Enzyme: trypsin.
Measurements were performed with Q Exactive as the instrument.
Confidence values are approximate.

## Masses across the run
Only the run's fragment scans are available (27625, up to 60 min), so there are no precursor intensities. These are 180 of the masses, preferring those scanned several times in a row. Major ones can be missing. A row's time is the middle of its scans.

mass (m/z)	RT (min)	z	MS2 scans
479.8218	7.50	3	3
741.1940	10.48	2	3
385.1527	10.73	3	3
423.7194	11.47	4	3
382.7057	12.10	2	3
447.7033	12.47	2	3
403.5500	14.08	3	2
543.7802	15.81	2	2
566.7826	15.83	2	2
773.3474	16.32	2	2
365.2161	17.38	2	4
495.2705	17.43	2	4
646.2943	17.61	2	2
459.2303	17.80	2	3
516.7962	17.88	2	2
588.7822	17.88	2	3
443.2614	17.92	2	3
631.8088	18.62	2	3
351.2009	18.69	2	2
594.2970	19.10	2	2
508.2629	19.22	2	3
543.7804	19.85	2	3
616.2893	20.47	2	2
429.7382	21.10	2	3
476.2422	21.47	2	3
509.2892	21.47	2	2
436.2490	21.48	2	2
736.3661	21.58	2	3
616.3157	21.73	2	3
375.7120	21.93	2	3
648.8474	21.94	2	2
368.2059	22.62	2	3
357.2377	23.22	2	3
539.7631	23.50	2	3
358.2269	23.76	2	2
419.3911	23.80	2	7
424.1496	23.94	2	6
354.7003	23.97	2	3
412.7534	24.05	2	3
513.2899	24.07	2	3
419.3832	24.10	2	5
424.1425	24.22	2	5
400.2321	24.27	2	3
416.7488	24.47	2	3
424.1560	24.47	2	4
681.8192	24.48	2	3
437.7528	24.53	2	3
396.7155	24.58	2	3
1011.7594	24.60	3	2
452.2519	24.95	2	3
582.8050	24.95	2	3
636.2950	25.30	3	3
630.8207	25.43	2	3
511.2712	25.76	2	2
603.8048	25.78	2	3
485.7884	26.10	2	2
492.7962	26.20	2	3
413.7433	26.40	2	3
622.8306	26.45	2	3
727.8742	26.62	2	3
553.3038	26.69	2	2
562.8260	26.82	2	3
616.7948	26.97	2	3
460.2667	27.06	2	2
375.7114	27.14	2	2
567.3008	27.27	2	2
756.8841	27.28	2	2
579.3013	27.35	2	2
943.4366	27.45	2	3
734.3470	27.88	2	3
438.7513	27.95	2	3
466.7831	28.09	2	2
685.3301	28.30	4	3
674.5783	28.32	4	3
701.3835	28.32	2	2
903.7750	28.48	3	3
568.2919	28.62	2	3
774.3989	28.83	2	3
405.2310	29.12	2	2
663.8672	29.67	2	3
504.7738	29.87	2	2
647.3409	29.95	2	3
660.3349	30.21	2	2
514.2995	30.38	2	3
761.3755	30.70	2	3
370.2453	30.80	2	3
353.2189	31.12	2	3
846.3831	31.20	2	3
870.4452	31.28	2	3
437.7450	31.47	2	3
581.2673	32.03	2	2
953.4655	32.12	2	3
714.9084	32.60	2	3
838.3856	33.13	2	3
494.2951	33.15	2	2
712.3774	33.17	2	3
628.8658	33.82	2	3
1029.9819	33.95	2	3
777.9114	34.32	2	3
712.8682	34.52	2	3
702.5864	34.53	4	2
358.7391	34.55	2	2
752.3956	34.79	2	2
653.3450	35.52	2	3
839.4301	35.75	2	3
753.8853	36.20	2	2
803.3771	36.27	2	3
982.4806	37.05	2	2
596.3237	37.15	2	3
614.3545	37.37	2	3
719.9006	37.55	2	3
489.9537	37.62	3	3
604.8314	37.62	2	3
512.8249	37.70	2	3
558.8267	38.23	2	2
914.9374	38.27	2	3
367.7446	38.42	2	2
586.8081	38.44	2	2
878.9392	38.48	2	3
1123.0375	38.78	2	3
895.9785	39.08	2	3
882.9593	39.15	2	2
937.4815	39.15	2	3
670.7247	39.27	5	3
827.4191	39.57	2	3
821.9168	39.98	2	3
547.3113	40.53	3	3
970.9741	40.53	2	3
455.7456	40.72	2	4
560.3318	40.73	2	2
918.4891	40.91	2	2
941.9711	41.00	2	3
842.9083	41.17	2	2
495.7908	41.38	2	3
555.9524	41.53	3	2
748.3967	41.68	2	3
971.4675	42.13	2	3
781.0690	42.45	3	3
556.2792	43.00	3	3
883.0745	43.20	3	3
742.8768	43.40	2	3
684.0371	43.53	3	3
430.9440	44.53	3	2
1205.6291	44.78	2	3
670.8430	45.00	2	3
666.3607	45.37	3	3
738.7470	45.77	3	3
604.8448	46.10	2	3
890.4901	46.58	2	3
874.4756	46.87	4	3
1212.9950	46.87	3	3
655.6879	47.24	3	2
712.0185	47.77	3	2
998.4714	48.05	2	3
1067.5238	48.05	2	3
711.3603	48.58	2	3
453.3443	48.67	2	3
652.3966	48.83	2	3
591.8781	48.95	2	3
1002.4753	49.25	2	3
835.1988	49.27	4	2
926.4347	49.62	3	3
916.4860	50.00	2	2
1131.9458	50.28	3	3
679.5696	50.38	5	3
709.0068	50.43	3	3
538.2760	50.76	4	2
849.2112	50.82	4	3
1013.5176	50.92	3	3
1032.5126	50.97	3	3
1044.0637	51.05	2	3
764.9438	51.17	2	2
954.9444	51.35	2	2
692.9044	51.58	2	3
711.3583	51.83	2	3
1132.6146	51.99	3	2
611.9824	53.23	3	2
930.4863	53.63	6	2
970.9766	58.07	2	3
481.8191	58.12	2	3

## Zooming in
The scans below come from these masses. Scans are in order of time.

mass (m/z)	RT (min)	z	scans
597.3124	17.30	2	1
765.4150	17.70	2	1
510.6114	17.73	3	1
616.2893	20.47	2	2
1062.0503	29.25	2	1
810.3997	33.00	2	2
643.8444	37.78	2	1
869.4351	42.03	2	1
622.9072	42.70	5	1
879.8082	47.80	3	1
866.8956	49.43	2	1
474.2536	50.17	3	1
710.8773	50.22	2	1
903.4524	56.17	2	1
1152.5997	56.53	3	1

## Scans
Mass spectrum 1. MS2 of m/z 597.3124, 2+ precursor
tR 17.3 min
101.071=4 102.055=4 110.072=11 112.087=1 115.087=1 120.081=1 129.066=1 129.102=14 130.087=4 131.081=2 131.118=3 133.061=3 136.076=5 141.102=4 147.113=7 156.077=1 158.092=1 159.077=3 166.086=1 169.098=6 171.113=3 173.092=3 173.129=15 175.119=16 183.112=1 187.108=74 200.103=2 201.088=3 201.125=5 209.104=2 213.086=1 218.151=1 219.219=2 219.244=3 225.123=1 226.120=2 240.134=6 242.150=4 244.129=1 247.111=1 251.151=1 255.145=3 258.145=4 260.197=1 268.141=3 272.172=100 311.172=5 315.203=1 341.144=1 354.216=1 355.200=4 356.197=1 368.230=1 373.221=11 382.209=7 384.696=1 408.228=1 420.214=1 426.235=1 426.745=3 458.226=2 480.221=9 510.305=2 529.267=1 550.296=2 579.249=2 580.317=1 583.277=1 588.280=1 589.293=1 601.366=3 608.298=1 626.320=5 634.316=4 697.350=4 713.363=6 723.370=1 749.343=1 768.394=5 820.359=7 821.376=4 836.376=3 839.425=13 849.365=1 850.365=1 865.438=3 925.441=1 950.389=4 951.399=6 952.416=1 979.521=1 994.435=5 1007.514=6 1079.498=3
Shortlist:
1. AEEKPAAAPAAAP [0.99]
Marked peaks: 102.06 = E immonium, 169.10 = y2-H2O, 173.09 = a2, 187.11 = y2, 201.09 = b2, 240.13 = y3-H2O, 258.15 = y3, 311.17 = y4-H2O, 355.20 = int. EKP, 368.23 = int. KPAA, 384.70 = b8^2, 426.24 = y5, 458.23 = b4, 608.30 = b6-H2O, 626.32 = b6, 697.35 = b7, 768.39 = b8, 865.44 = b9, 979.52 = a11, 1007.51 = b11

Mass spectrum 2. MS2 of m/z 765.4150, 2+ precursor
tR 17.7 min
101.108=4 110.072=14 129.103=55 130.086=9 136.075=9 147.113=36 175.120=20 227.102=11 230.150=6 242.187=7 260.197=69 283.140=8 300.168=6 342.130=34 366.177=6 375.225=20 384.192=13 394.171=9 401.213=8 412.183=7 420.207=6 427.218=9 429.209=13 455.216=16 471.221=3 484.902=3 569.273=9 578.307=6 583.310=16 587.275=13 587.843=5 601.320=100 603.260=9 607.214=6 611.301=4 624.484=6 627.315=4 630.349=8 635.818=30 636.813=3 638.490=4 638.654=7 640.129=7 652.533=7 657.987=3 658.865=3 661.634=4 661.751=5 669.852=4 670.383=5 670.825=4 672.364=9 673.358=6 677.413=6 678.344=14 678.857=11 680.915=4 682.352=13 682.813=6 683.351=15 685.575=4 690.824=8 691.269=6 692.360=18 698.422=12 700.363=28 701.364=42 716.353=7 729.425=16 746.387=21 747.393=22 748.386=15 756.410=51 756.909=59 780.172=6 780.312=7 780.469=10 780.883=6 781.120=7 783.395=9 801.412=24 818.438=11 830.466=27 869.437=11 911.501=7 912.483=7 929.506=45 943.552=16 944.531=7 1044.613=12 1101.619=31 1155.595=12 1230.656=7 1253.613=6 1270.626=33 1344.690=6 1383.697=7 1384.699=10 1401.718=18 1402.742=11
Shortlist:
1. KGNEGTITKPEDLK [0.99]
Marked peaks: 101.11 = a1, 129.10 = y1-H2O, 130.09 = y1-NH3, 147.11 = y1, 227.10 = int. PE, 230.15 = int. TK, 242.19 = y2-H2O, 260.20 = y2, 283.14 = b3-NH3, 300.17 = b3, 342.13 = int. PED, 375.23 = y3, 401.21 = b8^2, 412.18 = b4-NH3, 429.21 = b4, 455.22 = int. PEDL, 569.27 = b6-H2O, 578.31 = b11^2, 583.31 = y5-H2O, 587.28 = b6, 601.32 = y5, 627.32 = b12-NH3^2, 635.82 = b12^2, 672.36 = a7, 682.35 = b7-H2O, 683.35 = b13-H2O^2, 692.36 = b13^2, 700.36 = b7, 701.36 = y13^2, 729.43 = y6, 756.41 = precursor-H2O^2, 756.91 = precursor-NH3^2, 783.40 = b8-H2O, 801.41 = b8, 830.47 = y7, 911.50 = b9-H2O, 912.48 = b9-NH3, 929.51 = b9, 943.55 = y8, 1101.62 = y10, 1155.60 = b11, 1230.66 = y11, 1253.61 = b12-NH3, 1270.63 = b12, 1344.69 = y12, 1383.70 = b13, 1384.70 = y13-NH3, 1401.72 = y13

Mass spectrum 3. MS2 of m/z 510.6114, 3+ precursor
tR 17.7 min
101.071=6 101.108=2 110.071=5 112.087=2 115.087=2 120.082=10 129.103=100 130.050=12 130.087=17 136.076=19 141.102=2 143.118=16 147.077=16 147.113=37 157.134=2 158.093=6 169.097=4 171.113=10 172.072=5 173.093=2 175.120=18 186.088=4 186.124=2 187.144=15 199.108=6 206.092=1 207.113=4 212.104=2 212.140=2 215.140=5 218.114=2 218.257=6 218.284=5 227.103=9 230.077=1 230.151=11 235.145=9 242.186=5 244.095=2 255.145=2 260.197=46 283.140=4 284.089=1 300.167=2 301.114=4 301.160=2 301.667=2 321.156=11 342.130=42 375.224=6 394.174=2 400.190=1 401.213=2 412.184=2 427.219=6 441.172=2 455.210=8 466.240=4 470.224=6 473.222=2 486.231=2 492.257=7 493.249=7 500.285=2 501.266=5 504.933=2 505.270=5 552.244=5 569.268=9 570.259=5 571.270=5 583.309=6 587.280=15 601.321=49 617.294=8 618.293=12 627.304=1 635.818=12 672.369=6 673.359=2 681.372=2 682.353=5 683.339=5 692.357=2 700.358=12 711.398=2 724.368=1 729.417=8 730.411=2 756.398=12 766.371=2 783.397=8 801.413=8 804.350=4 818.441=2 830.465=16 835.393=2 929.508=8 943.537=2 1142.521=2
Same neutral mass as scan 2, at another charge and at about the same time. The peaks in common include scan 2's b13^2, y1, y2, y3, y5, y6, y7 and y8.
Shortlist:
1. KGNEGTITKPEDLK [0.99]
Marked peaks: 101.11 = a1, 129.10 = y1-H2O, 130.09 = y1-NH3, 147.11 = y1, 169.10 = b2-NH3, 186.12 = b2, 242.19 = y2-H2O, 260.20 = y2, 283.14 = b3-NH3, 300.17 = b3, 301.11 = int. GNE, 301.16 = y5^2, 342.13 = int. PED, 375.22 = y3, 401.21 = b8^2, 412.18 = b4-NH3, 470.22 = int. KPED, 486.23 = b5, 504.93 = precursor-NH3^3, 505.27 = b10-NH3^2, 569.27 = b6-H2O, 570.26 = b6-NH3, 583.31 = y5-H2O, 587.28 = b6, 601.32 = y5, 627.30 = b12-NH3^2, 635.82 = b12^2, 672.37 = a7, 682.35 = b7-H2O, 683.34 = b7-NH3, 692.36 = b13^2, 700.36 = b7, 711.40 = y6-H2O, 729.42 = y6, 783.40 = b8-H2O, 801.41 = b8, 830.47 = y7, 929.51 = b9, 943.54 = y8

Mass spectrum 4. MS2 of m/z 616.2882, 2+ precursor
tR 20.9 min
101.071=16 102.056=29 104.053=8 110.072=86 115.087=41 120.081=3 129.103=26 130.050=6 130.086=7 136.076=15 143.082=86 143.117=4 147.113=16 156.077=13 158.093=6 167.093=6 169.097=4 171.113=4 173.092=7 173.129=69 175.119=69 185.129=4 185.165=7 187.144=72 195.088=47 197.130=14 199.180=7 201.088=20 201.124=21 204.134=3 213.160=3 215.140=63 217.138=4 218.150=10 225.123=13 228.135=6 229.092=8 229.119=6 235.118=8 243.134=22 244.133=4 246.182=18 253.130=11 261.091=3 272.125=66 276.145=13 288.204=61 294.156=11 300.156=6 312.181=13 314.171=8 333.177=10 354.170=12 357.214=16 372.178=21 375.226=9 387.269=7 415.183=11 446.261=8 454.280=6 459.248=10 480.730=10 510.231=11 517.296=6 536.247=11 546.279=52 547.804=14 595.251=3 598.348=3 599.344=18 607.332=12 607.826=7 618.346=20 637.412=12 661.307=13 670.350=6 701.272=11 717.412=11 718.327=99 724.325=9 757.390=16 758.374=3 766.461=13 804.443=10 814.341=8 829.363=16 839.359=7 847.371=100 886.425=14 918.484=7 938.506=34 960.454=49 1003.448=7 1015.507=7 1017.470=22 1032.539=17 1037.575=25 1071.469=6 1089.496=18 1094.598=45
Shortlist:
1. AAELEGDSFHR [0.99]
Marked peaks: 102.06 = E immonium, 110.07 = H immonium, 115.09 = a2, 120.08 = F immonium, 143.08 = b2, 158.09 = y1-NH3, 175.12 = y1, 244.13 = a3, 272.13 = b3, 300.16 = int. LEG, 312.18 = y2, 314.17 = int. AEL, 372.18 = int. ELE, 415.18 = y7-H2O^2, 459.25 = y3, 480.73 = y8^2, 536.25 = y9-H2O^2, 546.28 = y4, 661.31 = y5, 718.33 = y6, 829.36 = y7-H2O, 847.37 = y7, 960.45 = y8, 1089.50 = y9
Likely interfering peptide: HGVGDEHIVLR (2+), giving 195.09 = b2, 288.20 = y2, 294.16 = b3, 387.27 = y3, 595.25 = b6, 637.41 = y5, 766.46 = y6, 938.51 = y8, 1037.58 = y9, 1094.60 = y10

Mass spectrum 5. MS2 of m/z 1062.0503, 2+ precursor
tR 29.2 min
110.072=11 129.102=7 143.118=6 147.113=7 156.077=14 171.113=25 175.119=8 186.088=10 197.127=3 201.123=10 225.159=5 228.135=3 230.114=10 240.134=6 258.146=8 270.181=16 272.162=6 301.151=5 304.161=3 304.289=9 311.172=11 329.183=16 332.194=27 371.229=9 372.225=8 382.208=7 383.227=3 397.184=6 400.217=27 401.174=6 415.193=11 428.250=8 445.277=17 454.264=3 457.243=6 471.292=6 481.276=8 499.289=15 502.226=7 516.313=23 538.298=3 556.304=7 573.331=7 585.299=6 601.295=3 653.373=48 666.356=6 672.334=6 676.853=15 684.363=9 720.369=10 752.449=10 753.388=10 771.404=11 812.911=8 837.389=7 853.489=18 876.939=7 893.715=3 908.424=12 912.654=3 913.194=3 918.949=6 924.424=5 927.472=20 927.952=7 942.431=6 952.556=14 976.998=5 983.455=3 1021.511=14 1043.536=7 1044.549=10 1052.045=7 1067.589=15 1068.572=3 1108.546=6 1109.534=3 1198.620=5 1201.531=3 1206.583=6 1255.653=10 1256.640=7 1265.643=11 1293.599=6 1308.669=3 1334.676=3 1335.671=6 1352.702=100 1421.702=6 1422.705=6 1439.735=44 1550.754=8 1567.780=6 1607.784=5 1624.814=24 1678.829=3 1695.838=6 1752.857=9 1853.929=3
Shortlist:
1. VAVTGAGQSPGMDVTVHAIGQK [0.99]
Marked peaks: 110.07 = H immonium, 129.10 = y1-H2O, 143.12 = a2, 147.11 = y1, 171.11 = b2, 186.09 = int. GQ, 201.12 = int. VT, 230.11 = int. TGA, 258.15 = y2-NH3, 270.18 = b3, 272.16 = int. AVT, 329.18 = int. AVTG, 332.19 = y3, 371.23 = b4, 428.25 = b5, 445.28 = y4, 471.29 = a6, 481.28 = b6-H2O, 499.29 = b6, 516.31 = y5, 538.30 = b7-H2O, 556.30 = b7, 653.37 = y6, 666.36 = b8-H2O, 676.85 = y13^2, 684.36 = b8, 720.37 = y14^2, 752.45 = y7, 753.39 = b9-H2O, 771.40 = b9, 812.91 = y16^2, 853.49 = y8, 876.94 = y18^2, 918.95 = y19-NH3^2, 927.47 = y19^2, 952.56 = y9, 977.00 = y20^2, 1067.59 = y10, 1198.62 = y11, 1255.65 = y12, 1334.68 = y13-H2O, 1335.67 = y13-NH3, 1352.70 = y13, 1421.70 = y14-H2O, 1422.71 = y14-NH3, 1439.74 = y14, 1550.75 = y15-NH3, 1567.78 = y15, 1607.78 = b17, 1624.81 = y16, 1678.83 = b18, 1695.84 = y17, 1752.86 = y18, 1853.93 = y19

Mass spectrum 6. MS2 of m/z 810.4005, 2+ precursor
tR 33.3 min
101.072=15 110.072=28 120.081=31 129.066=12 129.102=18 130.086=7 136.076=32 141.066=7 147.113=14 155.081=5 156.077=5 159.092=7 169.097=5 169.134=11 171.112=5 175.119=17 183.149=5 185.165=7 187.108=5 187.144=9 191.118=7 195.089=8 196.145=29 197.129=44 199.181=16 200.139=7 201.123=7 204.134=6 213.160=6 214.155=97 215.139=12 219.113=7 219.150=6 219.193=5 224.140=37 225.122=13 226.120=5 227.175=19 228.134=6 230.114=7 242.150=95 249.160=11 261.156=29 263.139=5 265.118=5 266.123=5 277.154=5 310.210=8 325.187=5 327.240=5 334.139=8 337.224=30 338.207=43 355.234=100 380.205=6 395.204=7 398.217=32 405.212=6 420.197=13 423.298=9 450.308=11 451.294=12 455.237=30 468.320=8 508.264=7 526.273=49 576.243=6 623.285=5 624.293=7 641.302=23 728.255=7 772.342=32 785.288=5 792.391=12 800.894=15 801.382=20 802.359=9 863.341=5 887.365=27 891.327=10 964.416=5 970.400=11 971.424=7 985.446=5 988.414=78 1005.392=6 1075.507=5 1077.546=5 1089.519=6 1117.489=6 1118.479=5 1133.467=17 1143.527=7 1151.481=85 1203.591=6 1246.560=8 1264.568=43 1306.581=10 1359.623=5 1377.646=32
Shortlist:
1. QLLLYTDMDAGHGGK picked at isotope +1 [0.99]
Marked peaks: 101.07 = a1, 110.07 = H immonium, 129.07 = int. AG, 129.10 = y1-H2O, 130.09 = y1-NH3, 136.08 = Y immonium, 147.11 = y1, 187.11 = y2-NH3, 195.09 = int. GH, 199.18 = int. LL-CO, 204.13 = y2, 214.16 = a2, 224.14 = b2-H2O, 225.12 = b2-NH3, 227.18 = int. LL, 242.15 = b2, 249.16 = int. LY-CO, 261.16 = y3, 265.12 = int. YT, 266.12 = int. AGH, 277.15 = int. LY, 327.24 = a3, 337.22 = b3-H2O, 338.21 = b3-NH3, 355.23 = b3, 380.21 = y4-H2O, 398.22 = y4, 450.31 = b4-H2O, 451.29 = b4-NH3, 455.24 = y5, 468.32 = b4, 526.27 = y6, 576.24 = y11^2, 623.29 = y7-H2O, 624.29 = y7-H2O+i, 641.30 = y7, 772.34 = y8, 800.89 = precursor-H2O^2, 801.38 = precursor-NH3^2, 887.37 = y9, 970.40 = y10-H2O, 988.41 = y10, 1075.51 = b9-H2O, 1133.47 = y11-H2O, 1151.48 = y11, 1246.56 = y12-H2O, 1264.57 = y12, 1377.65 = y13

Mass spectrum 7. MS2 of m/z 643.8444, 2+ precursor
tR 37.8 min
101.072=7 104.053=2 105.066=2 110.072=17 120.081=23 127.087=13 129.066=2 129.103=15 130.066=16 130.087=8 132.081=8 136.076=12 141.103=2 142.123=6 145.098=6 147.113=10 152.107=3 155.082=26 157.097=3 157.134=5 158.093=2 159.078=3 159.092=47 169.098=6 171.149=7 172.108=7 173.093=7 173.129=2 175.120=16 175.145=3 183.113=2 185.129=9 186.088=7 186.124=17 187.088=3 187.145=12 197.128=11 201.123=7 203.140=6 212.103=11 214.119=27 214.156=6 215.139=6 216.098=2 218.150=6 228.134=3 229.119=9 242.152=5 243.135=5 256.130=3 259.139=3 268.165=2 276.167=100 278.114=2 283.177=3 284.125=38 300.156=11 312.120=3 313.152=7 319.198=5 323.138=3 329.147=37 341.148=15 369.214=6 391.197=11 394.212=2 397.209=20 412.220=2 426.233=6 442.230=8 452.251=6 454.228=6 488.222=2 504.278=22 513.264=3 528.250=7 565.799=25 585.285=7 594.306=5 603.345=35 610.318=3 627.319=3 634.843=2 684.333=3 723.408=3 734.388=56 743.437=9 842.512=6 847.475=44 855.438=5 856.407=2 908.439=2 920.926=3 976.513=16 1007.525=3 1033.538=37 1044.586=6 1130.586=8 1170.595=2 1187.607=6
Shortlist:
1. VGPGELMVIDTR [0.99]
Marked peaks: 104.05 = M immonium, 129.10 = a2, 157.10 = b2, 158.09 = y1-NH3, 175.12 = y1, 212.10 = int. GPG, 259.14 = y2-NH3, 276.17 = y2, 284.13 = int. PGE, 300.16 = int. GEL, 341.15 = int. GPGE, 391.20 = y3, 397.21 = int. PGEL, 504.28 = y4, 528.25 = int. PGELM, 565.80 = y10^2, 594.31 = y11^2, 603.35 = y5, 627.32 = int. PGELMV, 634.84 = precursor-H2O^2, 684.33 = b7, 734.39 = y6, 847.48 = y7, 976.51 = y8, 1033.54 = y9, 1130.59 = y10, 1170.60 = y11-NH3, 1187.61 = y11

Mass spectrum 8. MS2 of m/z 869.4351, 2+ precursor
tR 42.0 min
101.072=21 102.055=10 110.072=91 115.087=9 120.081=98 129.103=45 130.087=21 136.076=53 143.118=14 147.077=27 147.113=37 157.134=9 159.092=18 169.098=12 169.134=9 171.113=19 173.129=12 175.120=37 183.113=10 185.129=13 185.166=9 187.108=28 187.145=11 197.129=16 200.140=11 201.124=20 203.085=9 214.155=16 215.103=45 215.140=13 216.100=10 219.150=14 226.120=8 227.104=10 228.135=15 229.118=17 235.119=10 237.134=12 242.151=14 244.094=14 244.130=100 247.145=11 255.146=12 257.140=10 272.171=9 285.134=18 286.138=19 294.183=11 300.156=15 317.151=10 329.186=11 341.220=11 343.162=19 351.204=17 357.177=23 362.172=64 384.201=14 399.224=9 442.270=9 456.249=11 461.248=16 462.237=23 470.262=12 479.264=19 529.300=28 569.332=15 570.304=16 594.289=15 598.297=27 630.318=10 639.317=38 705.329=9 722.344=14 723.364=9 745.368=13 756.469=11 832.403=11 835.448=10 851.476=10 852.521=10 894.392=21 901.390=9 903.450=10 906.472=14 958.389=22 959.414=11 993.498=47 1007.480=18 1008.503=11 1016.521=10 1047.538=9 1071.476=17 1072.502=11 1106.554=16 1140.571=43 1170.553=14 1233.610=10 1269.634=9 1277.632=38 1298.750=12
Shortlist:
1. DVFVHFSAIQDQGFK [0.99]
Marked peaks: 101.07 = Q immonium, 110.07 = H immonium, 120.08 = F immonium, 129.10 = y1-H2O, 130.09 = y1-NH3, 147.11 = y1, 157.13 = int. AI-CO, 185.13 = int. AI, 187.11 = a2, 214.16 = int. IQ-CO, 215.10 = b2, 216.10 = int. QD-CO, 219.15 = int. VF-CO, 237.13 = int. VH, 242.15 = int. IQ, 244.09 = int. QD, 247.15 = int. VF, 257.14 = int. HF-CO, 285.13 = int. HF, 294.18 = y2, 351.20 = y3, 357.18 = int. IQD, 362.17 = b3, 384.20 = int. FVH, 461.25 = b4, 462.24 = y4-NH3, 479.26 = y4, 570.30 = a5, 594.29 = y5, 598.30 = b5, 630.32 = b11^2, 639.32 = y11^2, 705.33 = y6-NH3, 722.34 = y6, 745.37 = b6, 832.40 = b7, 835.45 = y7, 903.45 = b8, 906.47 = y8, 993.50 = y9, 1016.52 = b9, 1140.57 = y10, 1277.63 = y11

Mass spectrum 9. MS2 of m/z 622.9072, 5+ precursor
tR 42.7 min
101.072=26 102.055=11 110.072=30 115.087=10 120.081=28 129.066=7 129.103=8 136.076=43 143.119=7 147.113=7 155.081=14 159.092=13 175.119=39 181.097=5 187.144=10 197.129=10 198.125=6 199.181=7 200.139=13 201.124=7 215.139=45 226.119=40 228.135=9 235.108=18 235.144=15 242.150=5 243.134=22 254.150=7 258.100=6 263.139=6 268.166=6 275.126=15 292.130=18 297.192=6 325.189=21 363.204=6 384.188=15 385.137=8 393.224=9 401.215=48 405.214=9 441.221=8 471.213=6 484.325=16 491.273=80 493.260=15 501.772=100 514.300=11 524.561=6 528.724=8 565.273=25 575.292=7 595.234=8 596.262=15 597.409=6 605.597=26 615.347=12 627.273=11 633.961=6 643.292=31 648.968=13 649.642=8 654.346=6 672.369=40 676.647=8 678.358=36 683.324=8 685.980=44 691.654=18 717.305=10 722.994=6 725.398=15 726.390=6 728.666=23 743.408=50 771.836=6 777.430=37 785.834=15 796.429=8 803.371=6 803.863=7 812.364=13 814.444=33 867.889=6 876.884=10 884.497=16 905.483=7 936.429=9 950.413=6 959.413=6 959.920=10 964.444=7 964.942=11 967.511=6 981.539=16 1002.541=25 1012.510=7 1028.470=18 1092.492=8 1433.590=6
Shortlist:
1. HHAGSHWQDYVDHPFLQQLAAGTLPER [0.99]
Marked peaks: 101.07 = Q immonium, 102.06 = E immonium, 110.07 = H immonium, 120.08 = F immonium, 136.08 = Y immonium, 159.09 = W immonium, 175.12 = y1, 275.13 = b2, 363.20 = y7-H2O^2, 384.19 = y3-NH3, 401.22 = y3, 471.21 = b8^2, 514.30 = y4, 528.72 = b9^2, 605.60 = b15^3, 615.35 = y5, 627.27 = b6, 643.29 = b16^3, 672.37 = y6, 685.98 = b17^3, 717.31 = b12^2, 725.40 = y7-H2O, 728.67 = b18^3, 743.41 = y7, 785.83 = b13^2, 796.43 = y8-H2O, 814.44 = y8, 964.44 = b16^2, 964.94 = b16^2+i, 1028.47 = b17^2, 1092.49 = b18^2, 1433.59 = b12

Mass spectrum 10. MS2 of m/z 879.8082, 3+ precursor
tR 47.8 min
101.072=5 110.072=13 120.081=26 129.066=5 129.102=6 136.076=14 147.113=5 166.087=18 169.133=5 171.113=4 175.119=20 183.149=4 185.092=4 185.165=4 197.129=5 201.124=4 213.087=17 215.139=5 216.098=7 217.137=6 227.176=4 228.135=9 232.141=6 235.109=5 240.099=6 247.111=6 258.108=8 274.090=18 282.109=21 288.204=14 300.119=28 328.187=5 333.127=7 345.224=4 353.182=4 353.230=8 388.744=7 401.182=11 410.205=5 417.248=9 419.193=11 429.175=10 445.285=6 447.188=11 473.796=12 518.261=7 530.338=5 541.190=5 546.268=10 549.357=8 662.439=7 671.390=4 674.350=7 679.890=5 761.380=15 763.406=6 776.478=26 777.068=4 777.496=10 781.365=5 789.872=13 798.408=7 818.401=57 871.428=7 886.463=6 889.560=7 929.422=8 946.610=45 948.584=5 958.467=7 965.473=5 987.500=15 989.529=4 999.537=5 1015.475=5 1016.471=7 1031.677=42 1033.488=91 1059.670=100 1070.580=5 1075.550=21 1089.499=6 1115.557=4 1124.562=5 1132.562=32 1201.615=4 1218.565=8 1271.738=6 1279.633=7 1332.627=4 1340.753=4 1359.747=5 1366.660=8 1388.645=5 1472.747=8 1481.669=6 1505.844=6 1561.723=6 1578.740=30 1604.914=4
Shortlist:
1. RPVPVLNLGLPDSFVSQGSQEELR [0.99]
Marked peaks: 101.07 = Q immonium, 120.08 = F immonium, 169.13 = int. PV-CO, 171.11 = int. LG, 175.12 = y1, 185.09 = int. PD-CO, 197.13 = int. PV, 213.09 = int. PD, 216.10 = int. SQ, 228.14 = int. LN, 235.11 = int. SF, 240.10 = int. QE-H2O, 258.11 = int. QE, 282.11 = int. PDS-H2O, 288.20 = y2, 300.12 = int. PDS, 353.23 = b3, 388.74 = b7^2, 417.25 = y3, 445.29 = b8^2, 447.19 = int. PDSF, 473.80 = b9^2, 530.34 = b10^2, 549.36 = b5, 662.44 = b6, 674.35 = y5, 679.89 = b13^2, 761.38 = y6, 776.48 = b7, 781.37 = y14-NH3^2, 789.87 = y14^2, 818.40 = y7, 889.56 = b8, 929.42 = y8-NH3, 1015.48 = y9-H2O, 1016.47 = y9-NH3, 1031.68 = a10, 1033.49 = y9, 1059.67 = b10, 1132.56 = y10, 1271.74 = b12, 1279.63 = y11, 1340.75 = b13-H2O, 1366.66 = y12, 1505.84 = b14, 1561.72 = y14-NH3, 1578.74 = y14, 1604.91 = b15

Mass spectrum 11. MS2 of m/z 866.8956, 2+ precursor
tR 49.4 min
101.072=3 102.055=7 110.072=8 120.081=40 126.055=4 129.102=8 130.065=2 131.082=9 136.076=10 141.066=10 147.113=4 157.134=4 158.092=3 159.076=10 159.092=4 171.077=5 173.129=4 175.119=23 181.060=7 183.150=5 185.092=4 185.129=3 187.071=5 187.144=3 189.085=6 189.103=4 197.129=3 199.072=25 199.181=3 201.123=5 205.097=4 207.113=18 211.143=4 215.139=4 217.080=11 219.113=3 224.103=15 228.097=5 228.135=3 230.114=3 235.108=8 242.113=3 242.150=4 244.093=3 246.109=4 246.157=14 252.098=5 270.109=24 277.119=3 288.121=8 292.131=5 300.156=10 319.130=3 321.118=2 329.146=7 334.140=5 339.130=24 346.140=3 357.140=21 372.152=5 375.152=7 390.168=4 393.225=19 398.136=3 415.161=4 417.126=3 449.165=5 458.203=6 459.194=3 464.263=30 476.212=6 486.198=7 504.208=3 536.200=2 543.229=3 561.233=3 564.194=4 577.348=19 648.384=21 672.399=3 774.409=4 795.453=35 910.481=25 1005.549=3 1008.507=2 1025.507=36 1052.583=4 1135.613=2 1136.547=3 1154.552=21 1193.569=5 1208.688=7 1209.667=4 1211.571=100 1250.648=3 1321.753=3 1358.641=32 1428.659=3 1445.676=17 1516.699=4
Shortlist:
1. ESASFGEDDFALAFAR [0.99]
Marked peaks: 102.06 = a1, 120.08 = F immonium, 131.08 = int. SA-CO, 141.07 = int. SA-H2O, 157.13 = int. AL-CO, 158.09 = y1-NH3, 159.08 = int. SA, 175.12 = y1, 185.13 = int. AL, 187.07 = int. GE, 189.09 = a2, 199.07 = b2-H2O, 205.10 = int. FG, 207.11 = int. SF-CO, 217.08 = b2, 219.11 = int. FA, 228.10 = int. SAS-H2O, 235.11 = int. SF, 246.11 = int. SAS, 246.16 = y2, 270.11 = b3-H2O, 288.12 = b3, 292.13 = int. SFG, 334.14 = int. FGE, 357.14 = b4-H2O, 375.15 = b4, 393.23 = y3, 417.13 = int. GEDD, 449.17 = int. FGED, 464.26 = y4, 504.21 = b5-H2O, 561.23 = b6-H2O, 577.35 = y5, 648.38 = y6, 795.45 = y7, 910.48 = y8, 1025.51 = y9, 1136.55 = y10-H2O, 1154.55 = y10, 1193.57 = y11-H2O, 1211.57 = y11, 1358.64 = y12, 1445.68 = y13, 1516.70 = y14

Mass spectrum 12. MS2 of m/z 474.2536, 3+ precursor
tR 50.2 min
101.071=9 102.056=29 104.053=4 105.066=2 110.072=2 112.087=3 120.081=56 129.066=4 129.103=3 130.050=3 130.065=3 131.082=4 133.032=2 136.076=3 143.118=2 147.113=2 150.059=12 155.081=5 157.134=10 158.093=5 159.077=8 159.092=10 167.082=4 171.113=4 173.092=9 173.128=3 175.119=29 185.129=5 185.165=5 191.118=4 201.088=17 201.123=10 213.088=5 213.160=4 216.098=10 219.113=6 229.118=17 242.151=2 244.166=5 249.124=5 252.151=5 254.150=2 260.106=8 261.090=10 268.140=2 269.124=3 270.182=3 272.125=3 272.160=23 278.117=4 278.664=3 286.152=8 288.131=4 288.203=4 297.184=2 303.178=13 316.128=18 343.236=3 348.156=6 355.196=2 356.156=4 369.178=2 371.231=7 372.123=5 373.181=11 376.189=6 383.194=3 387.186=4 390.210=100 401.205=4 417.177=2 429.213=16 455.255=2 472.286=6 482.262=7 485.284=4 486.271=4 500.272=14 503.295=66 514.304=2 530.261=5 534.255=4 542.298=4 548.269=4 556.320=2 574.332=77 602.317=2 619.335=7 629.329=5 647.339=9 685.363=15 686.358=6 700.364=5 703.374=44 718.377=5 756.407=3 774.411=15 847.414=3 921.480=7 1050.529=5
Shortlist:
1. TGIVEFAEALSQR [0.99]
Marked peaks: 101.07 = Q immonium, 102.06 = E immonium, 112.09 = R-NH3 immonium, 120.08 = F immonium, 131.08 = a2, 143.12 = int. GI-CO, 157.13 = int. AL-CO, 158.09 = y1-NH3, 159.08 = b2, 171.11 = int. GI, 173.09 = int. AE-CO, 173.13 = int. LS-CO, 175.12 = y1, 185.13 = int. AL, 185.17 = int. IV-CO, 191.12 = int. FA-CO, 201.09 = int. AE, 201.12 = int. LS, 213.16 = int. IV, 216.10 = int. SQ, 219.11 = int. FA, 229.12 = int. VE, 244.17 = a3, 252.15 = y4^2, 254.15 = b3-H2O, 270.18 = int. GIV, 272.13 = int. AEA, 272.16 = b3, 278.66 = y5-H2O^2, 286.15 = y2-NH3, 303.18 = y2, 343.24 = a4, 348.16 = int. EFA, 371.23 = b4, 373.18 = y3-NH3, 376.19 = int. VEF, 390.21 = y3, 401.21 = int. EALS, 482.26 = b5-H2O, 485.28 = y4-H2O, 486.27 = y4-NH3, 500.27 = b5, 503.30 = y4, 556.32 = y5-H2O, 574.33 = y5, 629.33 = b6-H2O, 647.34 = b6, 685.36 = y6-H2O, 700.36 = b7-H2O, 703.37 = y6, 718.38 = b7, 756.41 = y7-H2O, 774.41 = y7, 847.41 = b8, 921.48 = y8, 1050.53 = y9

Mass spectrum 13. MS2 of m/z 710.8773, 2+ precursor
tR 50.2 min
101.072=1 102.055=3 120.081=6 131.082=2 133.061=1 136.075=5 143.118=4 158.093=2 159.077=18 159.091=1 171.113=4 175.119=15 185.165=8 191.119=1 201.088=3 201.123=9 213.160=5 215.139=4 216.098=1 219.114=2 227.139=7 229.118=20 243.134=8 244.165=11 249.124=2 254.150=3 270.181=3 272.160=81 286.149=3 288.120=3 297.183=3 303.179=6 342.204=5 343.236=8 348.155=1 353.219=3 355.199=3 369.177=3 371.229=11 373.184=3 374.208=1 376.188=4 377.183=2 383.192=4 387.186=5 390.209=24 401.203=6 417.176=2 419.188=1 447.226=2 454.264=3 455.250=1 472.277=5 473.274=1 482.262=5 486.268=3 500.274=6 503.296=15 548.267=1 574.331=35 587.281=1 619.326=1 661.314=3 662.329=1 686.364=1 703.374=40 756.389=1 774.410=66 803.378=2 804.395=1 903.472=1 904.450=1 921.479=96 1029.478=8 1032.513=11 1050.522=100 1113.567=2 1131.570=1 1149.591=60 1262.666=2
Same neutral mass as scan 12, in a different charge state and at about the same time. Shared peaks include scan 12's y2, y3, y4, y5, y6, y7, y8 and y9.
Shortlist:
1. TGIVEFAEALSQR [0.99]
Marked peaks: 101.07 = Q immonium, 102.06 = E immonium, 120.08 = F immonium, 131.08 = a2, 143.12 = int. GI-CO, 158.09 = y1-NH3, 159.08 = b2, 171.11 = int. GI, 175.12 = y1, 185.17 = int. IV-CO, 191.12 = int. FA-CO, 201.09 = int. AE, 201.12 = int. LS, 213.16 = int. IV, 216.10 = int. SQ, 219.11 = int. FA, 229.12 = int. VE, 244.17 = a3, 254.15 = b3-H2O, 270.18 = int. GIV, 272.16 = b3, 286.15 = y2-NH3, 303.18 = y2, 342.20 = int. IVE, 343.24 = a4, 348.16 = int. EFA, 353.22 = b4-H2O, 371.23 = b4, 373.18 = y3-NH3, 376.19 = int. VEF, 390.21 = y3, 401.20 = int. EALS, 447.23 = int. VEFA, 472.28 = a5, 482.26 = b5-H2O, 486.27 = y4-NH3, 500.27 = b5, 503.30 = y4, 574.33 = y5, 703.37 = y6, 774.41 = y7, 903.47 = y8-H2O, 904.45 = y8-NH3, 921.48 = y8, 1032.51 = y9-H2O, 1050.52 = y9, 1149.59 = y10, 1262.67 = y11

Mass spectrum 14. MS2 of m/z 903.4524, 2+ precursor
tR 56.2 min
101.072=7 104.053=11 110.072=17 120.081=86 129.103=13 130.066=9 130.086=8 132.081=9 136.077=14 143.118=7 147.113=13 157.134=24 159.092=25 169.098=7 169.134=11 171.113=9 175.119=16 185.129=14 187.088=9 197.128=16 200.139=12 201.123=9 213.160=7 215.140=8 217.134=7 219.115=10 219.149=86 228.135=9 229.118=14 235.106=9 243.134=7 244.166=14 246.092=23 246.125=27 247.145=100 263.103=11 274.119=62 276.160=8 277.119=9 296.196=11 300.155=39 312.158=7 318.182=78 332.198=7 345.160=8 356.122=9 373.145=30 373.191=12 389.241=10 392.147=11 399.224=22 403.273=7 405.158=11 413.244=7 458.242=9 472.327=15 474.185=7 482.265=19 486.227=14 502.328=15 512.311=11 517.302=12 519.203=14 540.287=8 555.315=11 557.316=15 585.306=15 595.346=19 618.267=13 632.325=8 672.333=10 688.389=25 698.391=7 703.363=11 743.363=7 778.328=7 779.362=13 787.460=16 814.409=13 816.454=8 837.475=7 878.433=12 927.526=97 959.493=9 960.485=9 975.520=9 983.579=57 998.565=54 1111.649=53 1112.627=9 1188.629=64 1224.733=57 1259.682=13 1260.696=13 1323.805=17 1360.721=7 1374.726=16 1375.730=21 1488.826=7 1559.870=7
Shortlist:
1. SWMNVPFQLADAALDK [0.99]
Marked peaks: 101.07 = Q immonium, 104.05 = M immonium, 120.08 = F immonium, 129.10 = y1-H2O, 130.09 = y1-NH3, 147.11 = y1, 159.09 = W immonium, 246.13 = a2, 274.12 = b2, 405.16 = b3, 517.30 = y5, 519.20 = b4, 618.27 = b5, 632.33 = y6, 703.36 = y7, 816.45 = y8, 1188.63 = y11

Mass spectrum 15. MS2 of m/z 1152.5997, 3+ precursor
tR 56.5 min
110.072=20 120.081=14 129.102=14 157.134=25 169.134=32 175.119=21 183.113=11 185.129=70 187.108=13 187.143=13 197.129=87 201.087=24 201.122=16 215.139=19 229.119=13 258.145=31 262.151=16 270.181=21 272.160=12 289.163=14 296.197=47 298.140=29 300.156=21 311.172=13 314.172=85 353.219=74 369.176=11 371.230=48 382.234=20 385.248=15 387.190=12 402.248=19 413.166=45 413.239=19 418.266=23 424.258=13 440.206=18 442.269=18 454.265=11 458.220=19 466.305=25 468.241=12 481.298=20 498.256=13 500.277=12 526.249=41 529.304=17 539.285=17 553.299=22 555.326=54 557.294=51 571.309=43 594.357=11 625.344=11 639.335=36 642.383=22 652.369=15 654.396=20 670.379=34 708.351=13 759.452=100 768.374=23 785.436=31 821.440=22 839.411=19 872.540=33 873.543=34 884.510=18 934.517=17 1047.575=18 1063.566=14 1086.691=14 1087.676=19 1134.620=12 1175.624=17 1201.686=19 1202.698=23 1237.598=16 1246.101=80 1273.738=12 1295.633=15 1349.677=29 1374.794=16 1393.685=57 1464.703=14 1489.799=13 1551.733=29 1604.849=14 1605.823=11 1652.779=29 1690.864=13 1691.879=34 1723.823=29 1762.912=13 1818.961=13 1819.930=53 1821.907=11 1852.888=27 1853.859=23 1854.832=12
Shortlist:
1. LAEVSGLPVVPAEDLIEATSDC[+71.0371]GAYVMVHSALK [0.90]
Marked peaks: 110.07 = H immonium, 129.10 = y1-H2O, 157.13 = a2, 185.13 = b2, 201.12 = y4-NH3^2, 258.15 = int. SGL, 272.16 = int. SAL, 296.20 = int. PVV, 298.14 = int. PAE, 300.16 = int. AEV, 314.17 = b3, 385.25 = a4, 387.19 = int. AEVS, 413.17 = int. PAED, 413.24 = b4, 418.27 = y4, 500.28 = b5, 526.25 = int. PAEDL, 529.30 = a6, 539.29 = b6-H2O, 555.33 = y5, 557.29 = b6, 639.34 = int. PAEDLI, 642.38 = a7, 652.37 = b7-H2O, 654.40 = y6, 670.38 = b7, 785.44 = y7, 884.51 = y8, 1047.58 = y9, 1175.62 = y11, 1237.60 = y23-NH3^2, 1246.10 = y23^2, 1295.63 = y24^2, 1349.68 = y12, 1393.69 = y26^2, 1464.70 = y13, 1551.73 = y14, 1652.78 = y15, 1723.82 = y16

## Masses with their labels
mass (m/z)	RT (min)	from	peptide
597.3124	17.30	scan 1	AEEKPAAAPAAAP
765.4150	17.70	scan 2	KGNEGTITKPEDLK
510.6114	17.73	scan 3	KGNEGTITKPEDLK
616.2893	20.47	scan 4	AAELEGDSFHR
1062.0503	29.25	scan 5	VAVTGAGQSPGMDVTVHAIGQK
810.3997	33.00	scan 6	QLLLYTDMDAGHGGK picked at isotope +1
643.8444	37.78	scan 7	VGPGELMVIDTR
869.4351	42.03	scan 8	DVFVHFSAIQDQGFK
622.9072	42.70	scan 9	HHAGSHWQDYVDHPFLQQLAAGTLPER
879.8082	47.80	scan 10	RPVPVLNLGLPDSFVSQGSQEELR
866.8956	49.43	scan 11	ESASFGEDDFALAFAR
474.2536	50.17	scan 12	TGIVEFAEALSQR
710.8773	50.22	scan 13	TGIVEFAEALSQR
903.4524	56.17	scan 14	SWMNVPFQLADAALDK
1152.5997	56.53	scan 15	LAEVSGLPVVPAEDLIEATSDC[+71.0371]GAYVMVHSALK